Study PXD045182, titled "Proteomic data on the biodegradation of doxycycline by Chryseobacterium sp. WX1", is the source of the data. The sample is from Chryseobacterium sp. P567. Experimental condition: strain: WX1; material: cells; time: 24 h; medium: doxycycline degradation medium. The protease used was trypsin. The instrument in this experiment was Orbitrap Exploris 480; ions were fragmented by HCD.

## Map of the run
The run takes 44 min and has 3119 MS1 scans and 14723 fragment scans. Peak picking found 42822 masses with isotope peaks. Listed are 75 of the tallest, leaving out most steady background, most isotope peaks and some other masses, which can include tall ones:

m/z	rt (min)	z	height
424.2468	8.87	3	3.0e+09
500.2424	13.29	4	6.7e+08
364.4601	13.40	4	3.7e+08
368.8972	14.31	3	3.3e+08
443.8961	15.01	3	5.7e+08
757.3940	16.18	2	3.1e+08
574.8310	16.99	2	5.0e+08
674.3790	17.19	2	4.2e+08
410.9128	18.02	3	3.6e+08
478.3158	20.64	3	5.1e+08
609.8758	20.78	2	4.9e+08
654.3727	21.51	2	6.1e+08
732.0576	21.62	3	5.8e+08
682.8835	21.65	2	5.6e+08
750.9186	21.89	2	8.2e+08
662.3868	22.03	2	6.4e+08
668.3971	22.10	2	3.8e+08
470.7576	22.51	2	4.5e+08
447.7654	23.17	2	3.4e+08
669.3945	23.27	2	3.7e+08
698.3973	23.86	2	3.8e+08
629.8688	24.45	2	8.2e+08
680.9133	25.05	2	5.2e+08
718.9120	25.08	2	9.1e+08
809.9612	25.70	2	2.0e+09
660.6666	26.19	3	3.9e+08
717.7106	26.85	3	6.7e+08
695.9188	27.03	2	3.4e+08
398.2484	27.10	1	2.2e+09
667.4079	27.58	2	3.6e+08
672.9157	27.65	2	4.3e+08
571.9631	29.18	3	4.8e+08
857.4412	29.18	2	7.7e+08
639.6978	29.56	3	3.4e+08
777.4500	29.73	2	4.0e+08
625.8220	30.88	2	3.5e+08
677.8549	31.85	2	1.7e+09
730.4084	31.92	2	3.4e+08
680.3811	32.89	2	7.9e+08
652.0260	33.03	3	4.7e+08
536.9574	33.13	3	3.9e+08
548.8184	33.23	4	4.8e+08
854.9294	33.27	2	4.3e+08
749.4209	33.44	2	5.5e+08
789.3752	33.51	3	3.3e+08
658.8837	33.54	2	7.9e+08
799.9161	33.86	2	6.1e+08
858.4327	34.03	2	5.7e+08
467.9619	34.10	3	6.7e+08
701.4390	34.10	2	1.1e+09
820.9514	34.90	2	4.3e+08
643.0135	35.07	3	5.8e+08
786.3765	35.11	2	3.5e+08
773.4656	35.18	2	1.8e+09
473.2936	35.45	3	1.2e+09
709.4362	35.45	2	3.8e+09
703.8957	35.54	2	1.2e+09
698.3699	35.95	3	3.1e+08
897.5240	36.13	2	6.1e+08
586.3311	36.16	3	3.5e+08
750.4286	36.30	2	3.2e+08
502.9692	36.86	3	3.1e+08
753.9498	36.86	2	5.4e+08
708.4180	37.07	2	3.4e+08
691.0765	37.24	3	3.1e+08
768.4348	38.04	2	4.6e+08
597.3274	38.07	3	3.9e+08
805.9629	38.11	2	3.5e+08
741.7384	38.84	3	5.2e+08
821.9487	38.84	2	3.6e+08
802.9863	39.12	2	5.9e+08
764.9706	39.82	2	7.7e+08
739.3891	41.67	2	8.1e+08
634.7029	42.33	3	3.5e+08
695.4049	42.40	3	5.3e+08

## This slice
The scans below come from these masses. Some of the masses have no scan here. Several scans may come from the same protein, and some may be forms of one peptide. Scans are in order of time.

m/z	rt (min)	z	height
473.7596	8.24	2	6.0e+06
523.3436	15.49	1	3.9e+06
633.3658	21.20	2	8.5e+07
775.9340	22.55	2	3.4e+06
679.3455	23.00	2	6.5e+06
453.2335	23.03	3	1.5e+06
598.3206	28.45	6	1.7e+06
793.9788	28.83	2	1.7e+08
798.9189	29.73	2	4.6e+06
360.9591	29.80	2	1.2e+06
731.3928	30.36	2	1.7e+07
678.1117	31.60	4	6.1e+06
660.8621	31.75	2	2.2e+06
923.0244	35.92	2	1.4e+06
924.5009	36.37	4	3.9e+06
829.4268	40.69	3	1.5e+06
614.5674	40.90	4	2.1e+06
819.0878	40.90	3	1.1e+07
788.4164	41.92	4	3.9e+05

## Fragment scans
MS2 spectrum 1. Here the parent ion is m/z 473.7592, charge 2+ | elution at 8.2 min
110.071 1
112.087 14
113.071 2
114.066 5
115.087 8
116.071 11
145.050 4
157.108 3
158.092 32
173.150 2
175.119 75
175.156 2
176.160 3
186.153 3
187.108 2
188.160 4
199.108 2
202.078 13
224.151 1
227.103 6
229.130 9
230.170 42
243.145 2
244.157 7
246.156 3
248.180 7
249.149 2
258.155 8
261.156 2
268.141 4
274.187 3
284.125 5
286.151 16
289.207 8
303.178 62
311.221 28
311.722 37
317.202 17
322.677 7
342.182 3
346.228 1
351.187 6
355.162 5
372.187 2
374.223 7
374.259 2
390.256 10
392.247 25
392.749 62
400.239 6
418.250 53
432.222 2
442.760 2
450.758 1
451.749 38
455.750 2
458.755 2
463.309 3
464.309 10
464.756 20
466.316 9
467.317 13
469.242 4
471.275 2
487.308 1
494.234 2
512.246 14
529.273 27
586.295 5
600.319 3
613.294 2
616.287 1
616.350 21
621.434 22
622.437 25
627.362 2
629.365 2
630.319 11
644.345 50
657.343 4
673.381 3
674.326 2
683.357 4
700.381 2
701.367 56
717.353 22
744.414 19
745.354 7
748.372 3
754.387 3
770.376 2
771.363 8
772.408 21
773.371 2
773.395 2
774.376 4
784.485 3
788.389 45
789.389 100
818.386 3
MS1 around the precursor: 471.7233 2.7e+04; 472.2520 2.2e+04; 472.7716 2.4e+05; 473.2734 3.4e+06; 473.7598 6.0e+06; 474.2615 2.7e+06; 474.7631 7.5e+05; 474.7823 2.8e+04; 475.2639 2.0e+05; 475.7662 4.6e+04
Peak labels: 175.119 y1 +R, 246.156 y2 +A, 303.178 y3 +G, 432.222 y4 +E, 529.273 y5 +P, 630.319 y6 +T, 317.202 b1 +[+229.1629]-S, 418.250 b2 +T, 644.345 b4 +PE, 701.367 b5 +G, 772.408 b6 +A, 157.108 y1-H2O, 158.092 y1-NH3, 229.130 y2-NH3, 286.151 y3-NH3, 512.246 y5-NH3, 613.294 y6-NH3, 400.239 b2-H2O, 683.357 b5-H2O, 754.387 b6-H2O, 289.207 a1, 390.256 a2, 487.308 a3, 616.350 a4, 744.414 a6, 464.756 precursor-H2O 2+, 284.125 int PEG, 355.162 int PEGA, 112.087 R-NH3 immonium, 230.170 cleaved tag
Candidate: [+229.1629]-STPEGAR
Conf.: confident, 99%
Protein: Aspartate--tRNA ligase (aspS, A0AAD0YWH6, Chryseobacterium indologenes)

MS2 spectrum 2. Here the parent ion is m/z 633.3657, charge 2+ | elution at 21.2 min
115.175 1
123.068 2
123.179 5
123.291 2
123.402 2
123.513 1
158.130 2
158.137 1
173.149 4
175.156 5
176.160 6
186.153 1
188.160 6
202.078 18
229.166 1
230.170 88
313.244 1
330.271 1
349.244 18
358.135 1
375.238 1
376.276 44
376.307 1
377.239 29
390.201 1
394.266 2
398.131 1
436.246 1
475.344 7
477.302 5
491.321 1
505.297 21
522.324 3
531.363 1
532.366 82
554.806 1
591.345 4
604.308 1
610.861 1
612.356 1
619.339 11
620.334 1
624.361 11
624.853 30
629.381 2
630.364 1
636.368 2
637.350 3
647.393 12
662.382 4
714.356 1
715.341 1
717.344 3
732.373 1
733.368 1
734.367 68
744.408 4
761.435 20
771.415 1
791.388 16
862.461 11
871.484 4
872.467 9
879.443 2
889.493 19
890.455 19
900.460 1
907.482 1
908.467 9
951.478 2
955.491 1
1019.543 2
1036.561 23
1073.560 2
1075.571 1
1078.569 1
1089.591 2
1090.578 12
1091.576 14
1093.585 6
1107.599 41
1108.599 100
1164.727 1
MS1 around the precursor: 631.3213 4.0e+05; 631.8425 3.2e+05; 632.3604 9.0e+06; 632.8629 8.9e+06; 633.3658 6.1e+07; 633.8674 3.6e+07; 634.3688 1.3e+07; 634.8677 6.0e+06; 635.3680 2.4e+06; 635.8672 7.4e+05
Peak labels: 376.276 y1 +K[+229.1629], 475.344 y2 +V, 532.366 y3 +G, 647.393 y4 +D, 761.435 y5 +N, 889.493 y6 +Q, 377.239 b1 +[+229.1629]-F, 505.297 b2 +Q, 619.339 b3 +N, 734.367 b4 +D, 791.388 b5 +G, 890.455 b6 +V, 629.381 y4-H2O, 630.364 y4-NH3, 744.408 y5-NH3, 871.484 y6-H2O, 872.467 y6-NH3, 436.246 y6-H2O 2+, 717.344 b4-NH3, 349.244 a1, 477.302 a2, 591.345 a3, 862.461 a6, 624.361 precursor-H2O 2+, 624.853 precursor-NH3 2+, 358.135 int QND, 230.170 cleaved tag
Candidate: [+229.1629]-FQNDGVK[+229.1629]
Conf.: confident, 99%
Protein: Aspartate--tRNA ligase (aspS, A0AAD0YWH6, Chryseobacterium indologenes)

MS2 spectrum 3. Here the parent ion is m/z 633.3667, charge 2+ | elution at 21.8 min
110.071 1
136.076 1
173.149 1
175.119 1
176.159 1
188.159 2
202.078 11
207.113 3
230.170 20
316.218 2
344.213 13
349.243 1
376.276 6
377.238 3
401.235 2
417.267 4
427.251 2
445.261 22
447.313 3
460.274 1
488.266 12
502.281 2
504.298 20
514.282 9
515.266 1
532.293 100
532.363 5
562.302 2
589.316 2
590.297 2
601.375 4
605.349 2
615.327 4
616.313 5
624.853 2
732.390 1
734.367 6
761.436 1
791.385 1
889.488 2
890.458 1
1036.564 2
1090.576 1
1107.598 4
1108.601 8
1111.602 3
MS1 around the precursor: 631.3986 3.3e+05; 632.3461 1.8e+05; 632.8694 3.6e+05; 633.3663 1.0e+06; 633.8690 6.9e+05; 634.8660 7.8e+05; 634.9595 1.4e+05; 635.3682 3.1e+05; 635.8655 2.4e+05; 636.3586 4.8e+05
The same precursor as scan 2. Shared peaks include that scan's b1, b4, b5, b6, y1, y3, y5 and y6.
Peak labels: 376.276 y1 +K[+229.1629], 532.363 y3 +GV, 761.436 y5 +ND, 889.488 y6 +Q, 377.238 b1 +[+229.1629]-F, 734.367 b4 +QND, 791.385 b5 +G, 890.458 b6 +V, 488.266 b2-NH3, 349.243 a1, 624.853 precursor-NH3 2+, 230.170 cleaved tag
Candidate: [+229.1629]-FQNDGVK[+229.1629]
Conf.: fairly confident, 90%
Protein: Aspartate--tRNA ligase (aspS, A0AAD0YWH6, Chryseobacterium indologenes)

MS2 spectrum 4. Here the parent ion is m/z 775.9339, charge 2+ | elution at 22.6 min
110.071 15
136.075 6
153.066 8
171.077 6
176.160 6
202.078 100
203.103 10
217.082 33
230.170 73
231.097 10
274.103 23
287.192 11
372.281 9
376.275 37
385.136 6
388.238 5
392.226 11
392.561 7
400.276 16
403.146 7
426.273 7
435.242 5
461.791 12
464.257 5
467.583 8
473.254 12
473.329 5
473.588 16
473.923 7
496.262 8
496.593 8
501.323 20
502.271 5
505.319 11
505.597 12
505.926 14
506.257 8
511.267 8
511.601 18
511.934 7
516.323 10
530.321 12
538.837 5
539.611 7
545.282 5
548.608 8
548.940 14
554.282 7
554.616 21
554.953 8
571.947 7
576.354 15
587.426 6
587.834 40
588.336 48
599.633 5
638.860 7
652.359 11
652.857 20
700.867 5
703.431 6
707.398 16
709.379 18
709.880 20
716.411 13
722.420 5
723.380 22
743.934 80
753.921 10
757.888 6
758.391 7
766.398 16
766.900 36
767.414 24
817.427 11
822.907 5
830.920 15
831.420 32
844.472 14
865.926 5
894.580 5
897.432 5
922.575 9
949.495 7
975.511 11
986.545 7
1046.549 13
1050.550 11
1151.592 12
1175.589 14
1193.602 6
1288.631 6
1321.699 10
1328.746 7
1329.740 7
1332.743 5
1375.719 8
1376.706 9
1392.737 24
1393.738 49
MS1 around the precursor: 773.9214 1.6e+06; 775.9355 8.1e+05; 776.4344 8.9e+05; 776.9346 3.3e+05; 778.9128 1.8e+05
Peak labels: 376.275 y1 +K[+229.1629], 505.319 y2 +E, 576.354 y3 +A, 707.398 y4 +M, 949.495 y6 +NQ, 1050.550 y7 +T, 1151.592 y8 +T, 287.192 b1 +[+229.1629]-G, 400.276 b2 +L, 501.323 b3 +T, 716.411 b5 +TN, 844.472 b6 +Q, 975.511 b7 +M, 1046.549 b8 +A, 1175.589 b9 +E, 372.281 a2, 473.329 a3, 767.414 precursor-NH3 2+, 230.170 cleaved tag
Candidate: [+229.1629]-GLTTNQMAEK[+229.1629]
Conf.: confident, 99%
Protein: LuxR family transcriptional regulator (AOB46_19030, A0A0N1KRZ2, Chryseobacterium indologenes)

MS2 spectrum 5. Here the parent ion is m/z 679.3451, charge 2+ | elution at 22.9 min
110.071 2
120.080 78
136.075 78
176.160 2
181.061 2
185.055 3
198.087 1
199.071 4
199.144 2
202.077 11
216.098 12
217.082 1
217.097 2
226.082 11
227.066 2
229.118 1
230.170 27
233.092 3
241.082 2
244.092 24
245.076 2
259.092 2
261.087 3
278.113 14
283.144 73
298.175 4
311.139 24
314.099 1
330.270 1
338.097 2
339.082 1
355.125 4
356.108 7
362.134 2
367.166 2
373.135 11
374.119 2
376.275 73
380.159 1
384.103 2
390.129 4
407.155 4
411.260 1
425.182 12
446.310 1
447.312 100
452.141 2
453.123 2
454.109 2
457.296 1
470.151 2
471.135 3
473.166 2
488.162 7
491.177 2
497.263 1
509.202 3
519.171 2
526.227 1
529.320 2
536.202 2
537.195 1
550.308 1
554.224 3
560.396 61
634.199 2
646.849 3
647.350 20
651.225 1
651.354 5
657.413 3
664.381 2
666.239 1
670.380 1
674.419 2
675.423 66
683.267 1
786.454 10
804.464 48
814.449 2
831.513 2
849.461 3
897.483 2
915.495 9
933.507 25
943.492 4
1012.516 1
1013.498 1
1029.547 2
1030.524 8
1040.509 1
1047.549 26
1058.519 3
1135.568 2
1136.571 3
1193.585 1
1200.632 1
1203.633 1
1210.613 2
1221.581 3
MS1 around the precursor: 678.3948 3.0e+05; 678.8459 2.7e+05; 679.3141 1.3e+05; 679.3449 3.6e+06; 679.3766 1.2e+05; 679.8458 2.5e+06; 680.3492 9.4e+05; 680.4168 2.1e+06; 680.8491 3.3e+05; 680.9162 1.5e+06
Peak labels: 376.275 y1 +K[+229.1629], 447.312 y2 +A, 560.396 y3 +L, 675.423 y4 +D, 804.464 y5 +E, 933.507 y6 +E, 1047.549 y7 +N, 1210.613 y8 +Y, 311.139 b2 +FY, 425.182 b3 +N, 554.224 b4 +E, 683.267 b5 +E, 657.413 y4-H2O, 786.454 y5-H2O, 915.495 y6-H2O, 1029.547 y7-H2O, 1030.524 y7-NH3, 1193.585 y8-NH3, 537.195 b4-NH3, 666.239 b5-NH3, 283.144 a2, 526.227 a4, 216.098 int NE-CO, 217.082 int ED-CO, 226.082 int NE-H2O, 227.066 int ED-H2O, 229.118 int DL, 241.082 int EE-H2O, 244.092 int NE, 245.076 int ED, 259.092 int EE, 278.113 int YN, 355.125 int NEE-H2O, 356.108 int EED-H2O, 373.135 int NEE, 374.119 int EED, 407.155 int YNE, 488.162 int NEED, 120.080 F immonium, 136.075 Y immonium, 230.170 cleaved tag
Candidate: FYNEEDLAK[+229.1629]
Conf.: confident, 99%
Protein: Aspartate--tRNA ligase (aspS, A0AAD0YWH6, Chryseobacterium indologenes)

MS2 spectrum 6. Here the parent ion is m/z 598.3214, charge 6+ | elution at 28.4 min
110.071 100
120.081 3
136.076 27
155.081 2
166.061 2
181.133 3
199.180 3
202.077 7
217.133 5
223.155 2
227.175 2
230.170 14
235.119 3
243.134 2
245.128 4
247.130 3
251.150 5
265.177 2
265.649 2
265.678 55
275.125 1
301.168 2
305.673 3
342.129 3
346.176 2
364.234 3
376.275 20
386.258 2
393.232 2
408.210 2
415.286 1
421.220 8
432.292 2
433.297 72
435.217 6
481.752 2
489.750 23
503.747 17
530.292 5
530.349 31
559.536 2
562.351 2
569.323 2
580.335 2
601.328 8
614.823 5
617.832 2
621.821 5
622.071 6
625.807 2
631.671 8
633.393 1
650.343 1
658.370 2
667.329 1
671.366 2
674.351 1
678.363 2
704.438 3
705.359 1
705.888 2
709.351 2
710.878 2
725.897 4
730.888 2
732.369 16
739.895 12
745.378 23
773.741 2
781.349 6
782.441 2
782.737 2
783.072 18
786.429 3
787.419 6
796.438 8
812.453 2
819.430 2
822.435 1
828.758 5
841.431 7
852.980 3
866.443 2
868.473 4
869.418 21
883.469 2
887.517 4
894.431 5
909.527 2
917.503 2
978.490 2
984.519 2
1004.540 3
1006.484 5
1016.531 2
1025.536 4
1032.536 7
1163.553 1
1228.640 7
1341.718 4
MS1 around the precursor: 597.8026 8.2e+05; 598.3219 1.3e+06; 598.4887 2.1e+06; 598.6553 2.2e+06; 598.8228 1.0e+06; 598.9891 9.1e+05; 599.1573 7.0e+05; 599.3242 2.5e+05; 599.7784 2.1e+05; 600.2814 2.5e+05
Peak labels: 376.275 y1 +K[+229.1629], 433.297 y2 +G, 530.349 y3 +P, 265.678 y3 2+, 393.232 b1 +[+229.1629]-Y, 530.292 b2 +H, 265.649 b2 2+, 601.328 b3 +A, 301.168 b3 2+, 732.369 b4 +M, 435.217 b5 2+ +H, 1006.484 b6 +H, 503.747 b6 2+, 625.807 b8 2+ +PF, 631.671 b12 3+, 745.378 b15 3+ +PED, 783.072 b16 3+ +I, 828.758 b17 3+ +H, 415.286 y2-H2O, 667.329 b9-H2O 2+, 978.490 a6, 155.081 int PG, 199.180 int LL-CO, 217.133 int PF-CO, 223.155 int IH-CO, 227.175 int LL, 235.119 int HP, 243.134 int LE, 245.128 int PF, 247.130 int HH-CO, 251.150 int IH, 275.125 int HH, 342.129 int PED, 346.176 int PFT, 364.234 int IHL, 705.359 int PEDIHL, 796.438 int PK[+229.1629]PED, 887.517 int PFTSPK[+229.1629], 909.527 int PK[+229.1629]PEDI, 110.071 H immonium, 120.081 F immonium, 136.076 Y immonium, 230.170 cleaved tag
Candidate: [+229.1629]-YHAMHHPFTSPK[+229.1629]PEDIHLLETDPGK[+229.1629]
Conf.: tentative, 50%
Other candidates: [+229.1629]-YHAMHHPFTSPK[+229.1629]PEDIHLIETDPGK[+229.1629], tentative, 50%
Protein: Aspartate--tRNA ligase (aspS, A0AAD0YWH6, Chryseobacterium indologenes)

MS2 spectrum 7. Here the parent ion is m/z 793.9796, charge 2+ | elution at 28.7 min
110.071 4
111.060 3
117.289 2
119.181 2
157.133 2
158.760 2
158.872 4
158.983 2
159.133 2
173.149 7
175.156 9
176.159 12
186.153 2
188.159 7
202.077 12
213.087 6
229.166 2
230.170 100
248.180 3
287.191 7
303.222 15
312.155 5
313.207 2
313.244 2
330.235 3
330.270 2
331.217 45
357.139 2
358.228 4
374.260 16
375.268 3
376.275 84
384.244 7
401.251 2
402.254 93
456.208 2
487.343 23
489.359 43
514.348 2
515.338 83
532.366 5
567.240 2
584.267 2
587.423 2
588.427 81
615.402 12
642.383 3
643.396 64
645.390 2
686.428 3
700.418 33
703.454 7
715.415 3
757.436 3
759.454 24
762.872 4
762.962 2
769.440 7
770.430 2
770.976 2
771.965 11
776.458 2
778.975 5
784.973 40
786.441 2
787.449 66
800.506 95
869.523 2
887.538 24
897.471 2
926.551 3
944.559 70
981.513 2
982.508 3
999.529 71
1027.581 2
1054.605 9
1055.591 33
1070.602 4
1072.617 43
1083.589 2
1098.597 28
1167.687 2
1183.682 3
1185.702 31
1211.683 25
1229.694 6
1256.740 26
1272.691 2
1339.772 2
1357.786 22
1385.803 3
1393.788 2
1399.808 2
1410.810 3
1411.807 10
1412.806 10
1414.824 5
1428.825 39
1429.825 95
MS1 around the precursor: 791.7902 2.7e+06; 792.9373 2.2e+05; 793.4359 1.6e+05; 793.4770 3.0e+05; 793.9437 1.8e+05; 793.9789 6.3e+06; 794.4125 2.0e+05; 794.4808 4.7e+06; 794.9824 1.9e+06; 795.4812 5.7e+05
Peak labels: 376.275 y1 +K[+229.1629], 489.359 y2 +L, 588.427 y3 +V, 703.454 y4 +D, 800.506 y5 +P, 887.538 y6 +S, 944.559 y7 +G, 1072.617 y8 +Q, 1185.702 y9 +I, 1256.740 y10 +A, 331.217 b1 +[+229.1629]-T, 402.254 b2 +A, 515.338 b3 +I, 643.396 b4 +Q, 700.418 b5 +G, 787.449 b6 +S, 999.529 b8 +PD, 1098.597 b9 +V, 1211.683 b10 +L, 686.428 y4-NH3, 869.523 y6-H2O, 926.551 y7-H2O, 1054.605 y8-H2O, 1055.591 y8-NH3, 1167.687 y9-H2O, 384.244 b2-H2O, 769.440 b6-H2O, 770.430 b6-NH3, 981.513 b8-H2O, 982.508 b8-NH3, 303.222 a1, 374.260 a2, 487.343 a3, 615.402 a4, 759.454 a6, 1070.602 a9, 1183.682 a10, 784.973 precursor-H2O 2+, 213.087 int PD, 312.155 int PDV, 357.139 int GSPD, 230.170 cleaved tag
Candidate: [+229.1629]-TAIQGSPDVLK[+229.1629]
Conf.: confident, 99%
Protein: Phenylacetic acid degradation bifunctional protein PaaZ (paaZ, A0A411DSJ9, Chryseobacterium indologenes)

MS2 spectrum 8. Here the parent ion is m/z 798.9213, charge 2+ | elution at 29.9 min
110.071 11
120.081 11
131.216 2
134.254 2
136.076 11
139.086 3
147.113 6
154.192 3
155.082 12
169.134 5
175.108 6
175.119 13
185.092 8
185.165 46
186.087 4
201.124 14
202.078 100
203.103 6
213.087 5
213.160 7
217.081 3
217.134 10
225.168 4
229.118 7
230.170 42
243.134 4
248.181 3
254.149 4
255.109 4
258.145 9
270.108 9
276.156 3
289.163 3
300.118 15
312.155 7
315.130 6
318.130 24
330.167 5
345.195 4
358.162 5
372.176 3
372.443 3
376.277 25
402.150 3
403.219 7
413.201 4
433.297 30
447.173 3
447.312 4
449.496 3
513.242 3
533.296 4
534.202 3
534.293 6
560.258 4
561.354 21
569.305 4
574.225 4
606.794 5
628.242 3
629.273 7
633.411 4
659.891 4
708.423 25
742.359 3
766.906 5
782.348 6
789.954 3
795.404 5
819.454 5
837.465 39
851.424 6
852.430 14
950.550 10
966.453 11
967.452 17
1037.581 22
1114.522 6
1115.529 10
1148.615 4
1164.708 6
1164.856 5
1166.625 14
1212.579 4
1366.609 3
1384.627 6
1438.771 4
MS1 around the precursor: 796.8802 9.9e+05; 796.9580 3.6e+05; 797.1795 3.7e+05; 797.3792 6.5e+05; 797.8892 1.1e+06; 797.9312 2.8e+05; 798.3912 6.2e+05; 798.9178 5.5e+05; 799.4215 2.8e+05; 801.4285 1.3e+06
Peak labels: 376.277 y1 +K[+229.1629], 433.297 y2 +G, 561.354 y3 +Q, 708.423 y4 +F, 837.465 y5 +E, 950.550 y6 +I, 1037.581 y7 +S, 1166.625 y8 +E, 203.103 b2 +TT, 318.130 b3 +D, 560.258 b5 +IE, 819.454 y5-H2O, 1148.615 y8-H2O, 185.092 b2-H2O, 300.118 b3-H2O, 413.201 b4-H2O, 629.273 b6-H2O, 742.359 b7-H2O, 175.108 a2, 312.155 int TDI-H2O, 330.167 int TDI, 358.162 int DIE, 120.081 F immonium, 230.170 cleaved tag
Candidate: TTDIESIEFQGK[+229.1629]
Conf.: confident, 99%
Protein: TonB-dependent receptor (EU348_21910, A0A411DTE8, Chryseobacterium indologenes)

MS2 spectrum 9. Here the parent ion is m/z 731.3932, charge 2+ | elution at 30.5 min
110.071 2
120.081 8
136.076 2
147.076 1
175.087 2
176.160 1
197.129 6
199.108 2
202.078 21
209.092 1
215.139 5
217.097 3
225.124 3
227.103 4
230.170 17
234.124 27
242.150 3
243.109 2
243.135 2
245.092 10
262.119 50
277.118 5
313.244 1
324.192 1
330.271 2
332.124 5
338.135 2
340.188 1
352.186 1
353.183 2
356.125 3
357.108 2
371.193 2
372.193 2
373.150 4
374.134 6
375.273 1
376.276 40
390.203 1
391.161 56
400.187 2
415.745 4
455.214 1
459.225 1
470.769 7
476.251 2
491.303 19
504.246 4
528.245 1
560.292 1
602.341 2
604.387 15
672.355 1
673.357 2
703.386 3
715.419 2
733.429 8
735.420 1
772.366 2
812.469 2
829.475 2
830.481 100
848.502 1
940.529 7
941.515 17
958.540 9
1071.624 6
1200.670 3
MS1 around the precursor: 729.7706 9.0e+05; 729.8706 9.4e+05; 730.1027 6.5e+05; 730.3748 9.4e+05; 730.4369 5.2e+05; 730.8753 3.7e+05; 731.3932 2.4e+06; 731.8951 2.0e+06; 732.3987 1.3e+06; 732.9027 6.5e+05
Peak labels: 376.276 y1 +K[+229.1629], 491.303 y2 +D, 604.387 y3 +I, 733.429 y4 +E, 830.481 y5 +P, 415.745 y5 2+, 958.540 y6 +Q, 1071.624 y7 +I, 1200.670 y8 +E, 262.119 b2 +NF, 391.161 b3 +E, 504.246 b4 +I, 715.419 y4-H2O, 812.469 y5-H2O, 940.529 y6-H2O, 941.515 y6-NH3, 470.769 y6-H2O 2+, 245.092 b2-NH3, 373.150 b3-H2O, 374.134 b3-NH3, 234.124 a2, 476.251 a4, 199.108 int PE-CO, 209.092 int PE-H2O, 215.139 int EI-CO, 225.124 int EI-H2O, 227.103 int PE, 242.150 int IQ, 243.135 int EI, 277.118 int FE, 340.188 int PEI, 353.183 int EIQ-H2O, 371.193 int EIQ, 372.193 int FEI-H2O, 390.203 int FEI, 455.214 int PEID, 120.081 F immonium, 230.170 cleaved tag
Candidate: NFEIQPEIDK[+229.1629]
Conf.: confident, 99%
Protein: Ribonuclease E/G (EU348_11650, A0A411DN56, Chryseobacterium indologenes)

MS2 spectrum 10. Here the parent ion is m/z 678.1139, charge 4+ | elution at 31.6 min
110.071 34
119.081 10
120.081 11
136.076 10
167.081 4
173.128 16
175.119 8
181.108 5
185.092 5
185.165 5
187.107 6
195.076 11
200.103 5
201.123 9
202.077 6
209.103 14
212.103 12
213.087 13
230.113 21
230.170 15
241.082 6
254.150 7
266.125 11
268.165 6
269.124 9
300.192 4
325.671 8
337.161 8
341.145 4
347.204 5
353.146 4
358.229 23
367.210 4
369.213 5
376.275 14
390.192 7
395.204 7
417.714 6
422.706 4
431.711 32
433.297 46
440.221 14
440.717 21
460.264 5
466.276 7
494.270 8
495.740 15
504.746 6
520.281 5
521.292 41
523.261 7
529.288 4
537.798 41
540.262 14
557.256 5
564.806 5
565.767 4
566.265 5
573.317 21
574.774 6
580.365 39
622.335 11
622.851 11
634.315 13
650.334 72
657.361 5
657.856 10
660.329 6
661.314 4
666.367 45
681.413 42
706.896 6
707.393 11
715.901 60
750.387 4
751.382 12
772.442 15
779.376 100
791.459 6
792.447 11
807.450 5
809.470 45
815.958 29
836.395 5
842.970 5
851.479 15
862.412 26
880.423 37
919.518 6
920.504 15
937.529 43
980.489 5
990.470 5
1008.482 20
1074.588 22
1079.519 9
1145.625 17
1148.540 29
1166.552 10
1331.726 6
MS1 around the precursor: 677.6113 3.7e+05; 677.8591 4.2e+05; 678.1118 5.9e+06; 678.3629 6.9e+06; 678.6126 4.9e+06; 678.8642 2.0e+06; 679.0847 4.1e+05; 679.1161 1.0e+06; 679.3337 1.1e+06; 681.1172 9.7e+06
Peak labels: 376.275 y1 +K[+229.1629], 433.297 y2 +G, 580.365 y3 +F, 681.413 y4 +T, 809.470 y5 +Q, 937.529 y6 +Q, 1074.588 y7 +H, 537.798 y7 2+, 1145.625 y8 +A, 573.317 y8 2+, 622.851 y9 2+ +V, 1331.726 y10 +S, 666.367 y10 2+, 715.901 y11 2+ +V, 772.442 y12 2+ +I, 815.958 y13 2+ +S, 851.479 y14 2+ +A, 358.229 b1 +[+229.1629]-Q, 521.292 b2 +Y, 650.334 b3 +E, 779.376 b4 +E, 880.423 b5 +T, 1008.482 b6 +Q, 1079.519 b7 +A, 1166.552 b8 +S, 791.459 y5-H2O, 792.447 y5-NH3, 919.518 y6-H2O, 920.504 y6-NH3, 460.264 y6-H2O 2+, 529.288 y7-NH3 2+, 564.806 y8-NH3 2+, 657.361 y10-H2O 2+, 657.856 y10-NH3 2+, 706.896 y11-H2O 2+, 707.393 y11-NH3 2+, 807.450 y13-NH3 2+, 842.970 y14-NH3 2+, 862.412 b5-H2O, 990.470 b6-H2O, 1148.540 b8-H2O, 622.335 a3, 751.382 a4, 980.489 a6, 173.128 int SI-CO, 181.108 int AH-CO, 187.107 int VS, 200.103 int QA, 201.123 int SI, 209.103 int AH, 212.103 int TQ-H2O, 230.113 int TQ, 266.125 int HQ, 300.192 int SIV, 337.161 int AHQ, 395.204 int SVAH, 110.071 H immonium, 120.081 F immonium, 136.076 Y immonium, 230.170 cleaved tag
Candidate: [+229.1629]-QYEETQASIVSVAHQQTFGK[+229.1629]
Conf.: confident, 99%
Protein: TonB-dependent receptor (EU348_21910, A0A411DTE8, Chryseobacterium indologenes)

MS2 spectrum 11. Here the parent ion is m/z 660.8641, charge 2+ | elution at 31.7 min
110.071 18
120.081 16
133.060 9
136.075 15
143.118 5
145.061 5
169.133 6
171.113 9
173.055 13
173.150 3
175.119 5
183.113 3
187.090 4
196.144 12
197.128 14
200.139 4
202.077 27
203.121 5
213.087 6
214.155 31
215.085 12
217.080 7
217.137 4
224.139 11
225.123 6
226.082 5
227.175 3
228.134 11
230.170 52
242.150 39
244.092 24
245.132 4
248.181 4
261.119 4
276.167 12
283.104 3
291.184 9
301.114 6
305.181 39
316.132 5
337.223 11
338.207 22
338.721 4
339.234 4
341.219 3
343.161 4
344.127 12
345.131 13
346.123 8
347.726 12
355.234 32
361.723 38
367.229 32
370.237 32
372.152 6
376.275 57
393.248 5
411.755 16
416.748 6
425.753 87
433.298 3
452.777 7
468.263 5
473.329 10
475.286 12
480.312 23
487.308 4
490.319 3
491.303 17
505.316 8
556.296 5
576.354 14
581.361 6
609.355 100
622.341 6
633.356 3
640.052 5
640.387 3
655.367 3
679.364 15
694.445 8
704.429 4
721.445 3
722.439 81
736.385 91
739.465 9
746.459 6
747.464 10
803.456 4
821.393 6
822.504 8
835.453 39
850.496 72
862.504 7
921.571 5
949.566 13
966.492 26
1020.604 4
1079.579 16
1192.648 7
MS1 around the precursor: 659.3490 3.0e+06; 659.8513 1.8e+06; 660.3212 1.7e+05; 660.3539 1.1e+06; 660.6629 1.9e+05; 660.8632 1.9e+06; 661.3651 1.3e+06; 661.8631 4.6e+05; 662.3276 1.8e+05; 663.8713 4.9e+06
Peak labels: 376.275 y1 +K[+229.1629], 491.303 y2 +D, 622.341 y3 +M, 679.364 y4 +G, 736.385 y5 +G, 835.453 y6 +V, 966.492 y7 +M, 1079.579 y8 +L, 242.150 b2 +QL, 355.234 b3 +L, 224.139 b2-H2O, 225.123 b2-NH3, 337.223 b3-H2O, 338.207 b3-NH3, 468.263 b4-H2O, 214.155 a2, 230.170 cleaved tag
Candidate: QLLMVGGMDK[+229.1629]
Conf.: confident, 99%
Protein: Aspartate--tRNA ligase (aspS, A0AAD0YWH6, Chryseobacterium indologenes)

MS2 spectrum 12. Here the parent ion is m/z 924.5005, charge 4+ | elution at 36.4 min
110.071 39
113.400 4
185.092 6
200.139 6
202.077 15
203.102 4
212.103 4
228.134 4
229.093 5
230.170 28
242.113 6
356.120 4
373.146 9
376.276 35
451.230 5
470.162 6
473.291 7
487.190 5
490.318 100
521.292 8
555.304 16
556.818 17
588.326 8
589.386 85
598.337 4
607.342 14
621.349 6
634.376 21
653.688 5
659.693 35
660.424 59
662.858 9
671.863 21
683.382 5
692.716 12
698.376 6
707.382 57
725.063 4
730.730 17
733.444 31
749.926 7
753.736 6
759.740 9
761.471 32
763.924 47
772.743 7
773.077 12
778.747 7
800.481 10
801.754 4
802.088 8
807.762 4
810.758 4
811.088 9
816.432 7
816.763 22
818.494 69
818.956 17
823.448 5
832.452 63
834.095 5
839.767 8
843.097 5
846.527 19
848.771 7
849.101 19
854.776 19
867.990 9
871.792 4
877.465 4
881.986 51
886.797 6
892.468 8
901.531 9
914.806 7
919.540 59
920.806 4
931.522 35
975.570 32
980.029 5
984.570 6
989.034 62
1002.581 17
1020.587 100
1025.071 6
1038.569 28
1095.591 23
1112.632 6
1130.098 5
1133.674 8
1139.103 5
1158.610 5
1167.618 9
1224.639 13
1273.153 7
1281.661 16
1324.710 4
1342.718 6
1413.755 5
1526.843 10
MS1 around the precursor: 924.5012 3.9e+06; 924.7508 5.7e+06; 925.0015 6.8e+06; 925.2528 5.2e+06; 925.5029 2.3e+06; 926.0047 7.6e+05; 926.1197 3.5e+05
Peak labels: 376.276 y1 +K[+229.1629], 490.318 y2 +N, 589.386 y3 +V, 660.424 y4 +A, 761.471 y5 +T, 818.494 y6 +G, 919.540 y7 +T, 1020.587 y8 +T, 1133.674 y9 +I, 521.292 b3 +[+229.1629]-GAY, 634.376 b4 +L, 733.444 b5 +V, 846.527 b6 +I, 975.570 b7 +E, 1112.632 b8 +H, 556.818 b8 2+, 607.342 b9 2+ +T, 1342.718 b10 +E, 671.863 b10 2+, 1413.755 b11 +A, 707.382 b11 2+, 1526.843 b12 +L, 763.924 b12 2+, 832.452 b13 2+ +H, 555.304 b13 3+, 881.986 b14 2+ +V, 588.326 b14 3+, 931.522 b15 2+ +V, 621.349 b15 3+, 989.034 b16 2+ +D, 659.693 b16 3+, 1038.569 b17 2+ +V, 692.716 b17 3+, 1095.591 b18 2+ +N, 730.730 b18 3+, 1139.103 b19 2+ +S, 759.740 b19 3+, 1167.618 b20 2+ +G, 778.747 b20 3+, 1224.639 b21 2+ +N, 816.763 b21 3+, 1281.661 b22 2+ +N, 854.776 b22 3+, 892.468 b23 3+ +I, 473.291 y2-NH3, 800.481 y6-H2O, 901.531 y7-H2O, 1002.581 y8-H2O, 598.337 b9-H2O 2+, 1324.710 b10-H2O, 662.858 b10-H2O 2+, 698.376 b11-H2O 2+, 823.448 b13-H2O 2+, 980.029 b16-H2O 2+, 1130.098 b19-H2O 2+, 1158.610 b20-H2O 2+, 1273.153 b22-NH3 2+, 185.092 int TT-H2O, 200.139 int NI-CO, 203.102 int TT, 228.134 int NI, 229.093 int NN, 373.146 int NSGN, 451.230 int EALH, 110.071 H immonium, 230.170 cleaved tag
Candidate: [+229.1629]-GAYLVIEHTEALHVVDVNSGNNITTGTAVNK[+229.1629]
Conf.: confident, 99%
Protein: Ribonuclease E/G (EU348_11650, A0A411DN56, Chryseobacterium indologenes)

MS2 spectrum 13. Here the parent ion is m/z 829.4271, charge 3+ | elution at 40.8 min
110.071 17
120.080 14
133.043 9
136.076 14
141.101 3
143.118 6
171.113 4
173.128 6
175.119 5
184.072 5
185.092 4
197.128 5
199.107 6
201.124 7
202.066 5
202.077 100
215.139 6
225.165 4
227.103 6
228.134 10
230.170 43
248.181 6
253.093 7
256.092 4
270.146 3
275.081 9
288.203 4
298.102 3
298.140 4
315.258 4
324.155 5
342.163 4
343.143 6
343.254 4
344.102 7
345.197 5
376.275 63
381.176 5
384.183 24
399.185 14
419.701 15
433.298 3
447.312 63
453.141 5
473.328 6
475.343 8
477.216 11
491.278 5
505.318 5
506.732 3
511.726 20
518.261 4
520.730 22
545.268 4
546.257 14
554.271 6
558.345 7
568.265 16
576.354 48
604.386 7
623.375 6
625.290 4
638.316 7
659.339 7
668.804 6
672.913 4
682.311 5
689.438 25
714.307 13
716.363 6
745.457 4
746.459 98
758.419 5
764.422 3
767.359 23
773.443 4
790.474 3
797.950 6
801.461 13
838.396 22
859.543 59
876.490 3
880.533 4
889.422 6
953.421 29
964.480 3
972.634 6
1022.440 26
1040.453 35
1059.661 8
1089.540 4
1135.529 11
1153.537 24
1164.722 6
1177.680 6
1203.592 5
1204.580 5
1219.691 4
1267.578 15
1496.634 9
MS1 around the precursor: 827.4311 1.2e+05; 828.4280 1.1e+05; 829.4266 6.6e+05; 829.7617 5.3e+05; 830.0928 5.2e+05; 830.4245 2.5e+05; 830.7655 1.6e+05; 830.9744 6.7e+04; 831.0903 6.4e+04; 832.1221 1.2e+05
Peak labels: 376.275 y1 +K[+229.1629], 447.312 y2 +A, 576.354 y3 +E, 689.438 y4 +L, 746.459 y5 +G, 859.543 y6 +L, 972.634 y7 +I, 1059.661 y8 +S, 1219.691 y9 +C[+57.0215], 491.278 b2 +[+229.1629]-FN, 638.316 b3 +M[+15.9949], 767.359 b4 +E, 838.396 b5 +A, 953.421 b6 +D, 1040.453 b7 +S, 1153.537 b8 +L, 1267.578 b9 +N, 558.345 y3-H2O, 758.419 y12-H2O 2+, 889.422 b6-CH4SO, 1022.440 b7-H2O, 1089.540 b8-CH4SO, 1135.529 b8-H2O, 1496.634 b11-H2O, 143.118 int LG-CO, 171.113 int LG, 173.128 int SL-CO, 201.124 int SL, 228.134 int LN, 275.081 int NC[+57.0215], 120.080 F immonium, 133.043 C(cam) immonium, 230.170 cleaved tag
Candidate: [+229.1629]-FNM[+15.9949]EADSLNC[+57.0215]SILGLEAK[+229.1629]
Conf.: confident, 99%
Protein: Phenylacetic acid degradation bifunctional protein PaaZ (paaZ, A0A411DSJ9, Chryseobacterium indologenes)

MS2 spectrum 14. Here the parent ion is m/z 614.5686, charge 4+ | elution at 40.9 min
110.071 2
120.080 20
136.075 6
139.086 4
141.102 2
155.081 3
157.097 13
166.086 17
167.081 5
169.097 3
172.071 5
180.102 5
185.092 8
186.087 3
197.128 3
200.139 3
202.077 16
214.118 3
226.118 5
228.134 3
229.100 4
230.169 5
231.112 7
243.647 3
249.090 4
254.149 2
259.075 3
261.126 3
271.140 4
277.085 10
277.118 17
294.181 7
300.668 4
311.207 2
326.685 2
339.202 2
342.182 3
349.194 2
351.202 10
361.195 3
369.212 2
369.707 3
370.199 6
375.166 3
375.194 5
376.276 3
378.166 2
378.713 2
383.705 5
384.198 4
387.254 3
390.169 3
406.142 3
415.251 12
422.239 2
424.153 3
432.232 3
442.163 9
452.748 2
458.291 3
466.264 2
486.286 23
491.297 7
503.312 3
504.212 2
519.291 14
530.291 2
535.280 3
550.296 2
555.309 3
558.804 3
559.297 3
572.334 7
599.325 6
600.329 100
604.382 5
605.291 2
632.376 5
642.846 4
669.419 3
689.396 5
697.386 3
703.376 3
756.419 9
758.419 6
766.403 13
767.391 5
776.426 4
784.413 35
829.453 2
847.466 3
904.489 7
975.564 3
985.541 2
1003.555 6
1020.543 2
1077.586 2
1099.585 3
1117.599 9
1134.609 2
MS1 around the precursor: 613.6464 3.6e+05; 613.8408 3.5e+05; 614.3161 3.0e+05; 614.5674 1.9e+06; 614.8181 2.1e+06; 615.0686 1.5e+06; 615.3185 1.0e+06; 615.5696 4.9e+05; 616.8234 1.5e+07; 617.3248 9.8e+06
Peak labels: 166.086 y1 +F, 442.163 y3 +M[+15.9949]E, 415.251 b3 +[+229.1629]-GGA, 486.286 b4 +A, 600.329 b5 +N, 697.386 b6 +P, 784.413 b7 +S, 1077.586 b10 +PPV, 1134.609 b11 +G, 277.118 y2-H2O, 378.166 y3-CH4SO, 424.153 y3-H2O, 605.291 y5-CH4SO, 766.403 b7-H2O, 767.391 b7-NH3, 387.254 a3, 458.291 a4, 572.334 a5, 756.419 a7, 141.102 int PA-CO, 155.081 int GP, 157.097 int VG, 167.081 int PS-H2O, 169.097 int PA, 185.092 int PS, 186.087 int AN, 197.128 int PV, 200.139 int NI-CO, 214.118 int VN, 226.118 int GPA, 228.134 int NI, 249.090 int M[+15.9949]E-CO, 254.149 int PVG, 259.075 int M[+15.9949]E-H2O, 261.126 int IM[+15.9949], 271.140 int GVN, 277.085 int M[+15.9949]E, 294.181 int PPV, 339.202 int GPAL, 351.202 int PPVG, 375.166 int NIM[+15.9949], 390.169 int IM[+15.9949]E, 422.239 int PVGPA, 504.212 int NIM[+15.9949]E, 519.291 int PPVGPA, 120.080 F immonium, 230.169 cleaved tag
Candidate: [+229.1629]-GGAANPSPPVGPALGSAGVNIM[+15.9949]EF
Conf.: fairly confident, 90%
Protein: Large ribosomal subunit protein uL11 (rplK, A0A1Z3W4Y3, Chryseobacterium indologenes)

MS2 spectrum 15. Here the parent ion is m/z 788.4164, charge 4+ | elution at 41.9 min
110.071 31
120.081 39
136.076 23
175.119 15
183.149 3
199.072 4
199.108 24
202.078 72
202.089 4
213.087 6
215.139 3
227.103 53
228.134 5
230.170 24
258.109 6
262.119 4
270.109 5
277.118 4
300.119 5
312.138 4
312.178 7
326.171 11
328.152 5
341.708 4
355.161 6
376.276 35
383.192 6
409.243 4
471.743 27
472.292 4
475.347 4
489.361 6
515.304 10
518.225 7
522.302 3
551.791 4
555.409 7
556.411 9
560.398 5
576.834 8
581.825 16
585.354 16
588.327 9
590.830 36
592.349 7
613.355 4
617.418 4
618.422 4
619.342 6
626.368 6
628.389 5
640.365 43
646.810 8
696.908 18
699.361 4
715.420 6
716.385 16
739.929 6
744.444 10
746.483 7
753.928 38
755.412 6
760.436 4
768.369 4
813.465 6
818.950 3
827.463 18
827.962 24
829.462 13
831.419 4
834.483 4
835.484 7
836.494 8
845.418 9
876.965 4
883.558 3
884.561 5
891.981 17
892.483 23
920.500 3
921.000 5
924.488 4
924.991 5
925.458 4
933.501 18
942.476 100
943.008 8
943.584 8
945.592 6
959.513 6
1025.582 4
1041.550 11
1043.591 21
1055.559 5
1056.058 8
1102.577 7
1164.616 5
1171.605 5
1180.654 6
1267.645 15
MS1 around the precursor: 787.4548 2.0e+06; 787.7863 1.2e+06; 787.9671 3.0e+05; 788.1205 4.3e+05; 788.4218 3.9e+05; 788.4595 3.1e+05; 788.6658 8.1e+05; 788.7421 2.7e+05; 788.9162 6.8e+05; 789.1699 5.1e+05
Peak labels: 175.119 y1 +R, 312.178 y2 +H, 588.327 y4 +YI, 716.385 y5 +Q, 942.476 y7 +PE, 471.743 y7 2+, 1055.559 y8 +I, 1267.645 y10 +PD, 515.304 b3 +[+229.1629]-GLD, 628.389 b4 +I, 715.420 b5 +S, 829.462 b6 +N, 1043.591 b8 +IT, 1180.654 b9 +H, 590.830 b9 2+, 640.365 b10 2+ +V, 696.908 b11 2+ +I, 753.928 b12 2+ +N, 827.463 b13 2+ +F, 891.981 b14 2+ +E, 699.361 y5-NH3, 925.458 y7-NH3, 1025.582 b8-H2O, 581.825 b9-H2O 2+, 818.950 b13-NH3 2+, 933.501 b15-H2O 2+, 199.108 int TP, 213.087 int PD, 215.139 int IT, 227.103 int PE, 228.134 int NI, 258.109 int EQ, 262.119 int NF, 277.118 int FE, 326.171 int PDI, 328.152 int ETP, 355.161 int PEQ, 518.225 int PEQY, 768.369 int PEQYIH, 110.071 H immonium, 120.081 F immonium, 136.076 Y immonium, 230.170 cleaved tag, 827.962 b13 2+ isotope, 892.483 b14 2+ isotope
Candidate: [+229.1629]-GLDISNITHVINFETPDIPEQYIHR
Conf.: confident, 99%
Protein: DEAD/DEAH box helicase (EU348_09465, A0A411DM06, Chryseobacterium indologenes)

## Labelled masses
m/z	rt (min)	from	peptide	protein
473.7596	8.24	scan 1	[+229.1629]-STPEGAR	aspS
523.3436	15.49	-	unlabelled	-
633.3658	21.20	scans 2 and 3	[+229.1629]-FQNDGVK[+229.1629]	aspS
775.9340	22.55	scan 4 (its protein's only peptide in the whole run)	[+229.1629]-GLTTNQMAEK[+229.1629]	LuxR family transcriptional regulator (A0A0N1KRZ2) (rests on one peptide)
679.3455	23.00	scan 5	FYNEEDLAK[+229.1629]	aspS
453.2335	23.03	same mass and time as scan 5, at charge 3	FYNEEDLAK[+229.1629]	aspS
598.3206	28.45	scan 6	[+229.1629]-YHAMHHPFTSPK[+229.1629]PEDIHLLETDPGK[+229.1629] (I or L uncertain)	aspS
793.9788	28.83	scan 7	[+229.1629]-TAIQGSPDVLK[+229.1629]	paaZ
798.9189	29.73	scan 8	TTDIESIEFQGK[+229.1629]	TonB-dependent receptor (A0A411DTE8)
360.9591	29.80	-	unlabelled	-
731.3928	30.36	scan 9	NFEIQPEIDK[+229.1629]	Ribonuclease E/G (A0A411DN56)
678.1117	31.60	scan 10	[+229.1629]-QYEETQASIVSVAHQQTFGK[+229.1629]	TonB-dependent receptor (A0A411DTE8)
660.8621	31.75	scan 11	QLLMVGGMDK[+229.1629]	aspS
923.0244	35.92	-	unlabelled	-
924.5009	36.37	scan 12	[+229.1629]-GAYLVIEHTEALHVVDVNSGNNITTGTAVNK[+229.1629]	Ribonuclease E/G (A0A411DN56)
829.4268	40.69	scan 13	[+229.1629]-FNM[+15.9949]EADSLNC[+57.0215]SILGLEAK[+229.1629]	paaZ
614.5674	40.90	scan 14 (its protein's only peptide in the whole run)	[+229.1629]-GGAANPSPPVGPALGSAGVNIM[+15.9949]EF	rplK (rests on one peptide)
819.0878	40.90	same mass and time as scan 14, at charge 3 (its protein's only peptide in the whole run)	[+229.1629]-GGAANPSPPVGPALGSAGVNIM[+15.9949]EF	rplK (rests on one peptide)
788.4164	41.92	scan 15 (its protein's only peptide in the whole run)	[+229.1629]-GLDISNITHVINFETPDIPEQYIHR	DEAD/DEAH box helicase (A0A411DM06) (rests on one peptide)

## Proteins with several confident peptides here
- Scans 1, 2, 3, 5, 6 and 11: 5 peptides of Aspartate--tRNA ligase (aspS, A0AAD0YWH6, Chryseobacterium indologenes). These scans cover residues 171-177, 202-211, 354-360, 367-375 and 441-465 of its 584 residues.
- Scans 7 and 13: 2 peptides of Phenylacetic acid degradation bifunctional protein PaaZ (paaZ, A0A411DSJ9, Chryseobacterium indologenes). These scans cover residues 253-270 and 500-510 of its 831 residues.
- Scans 8 and 10: 2 peptides of TonB-dependent receptor (EU348_21910, A0A411DTE8, Chryseobacterium indologenes). These scans cover residues 23-34 and 248-267 of its 603 residues.
- Scans 9 and 12: 2 peptides of Ribonuclease E/G (EU348_11650, A0A411DN56, Chryseobacterium indologenes). These scans cover residues 99-108 and 310-340 of its 519 residues.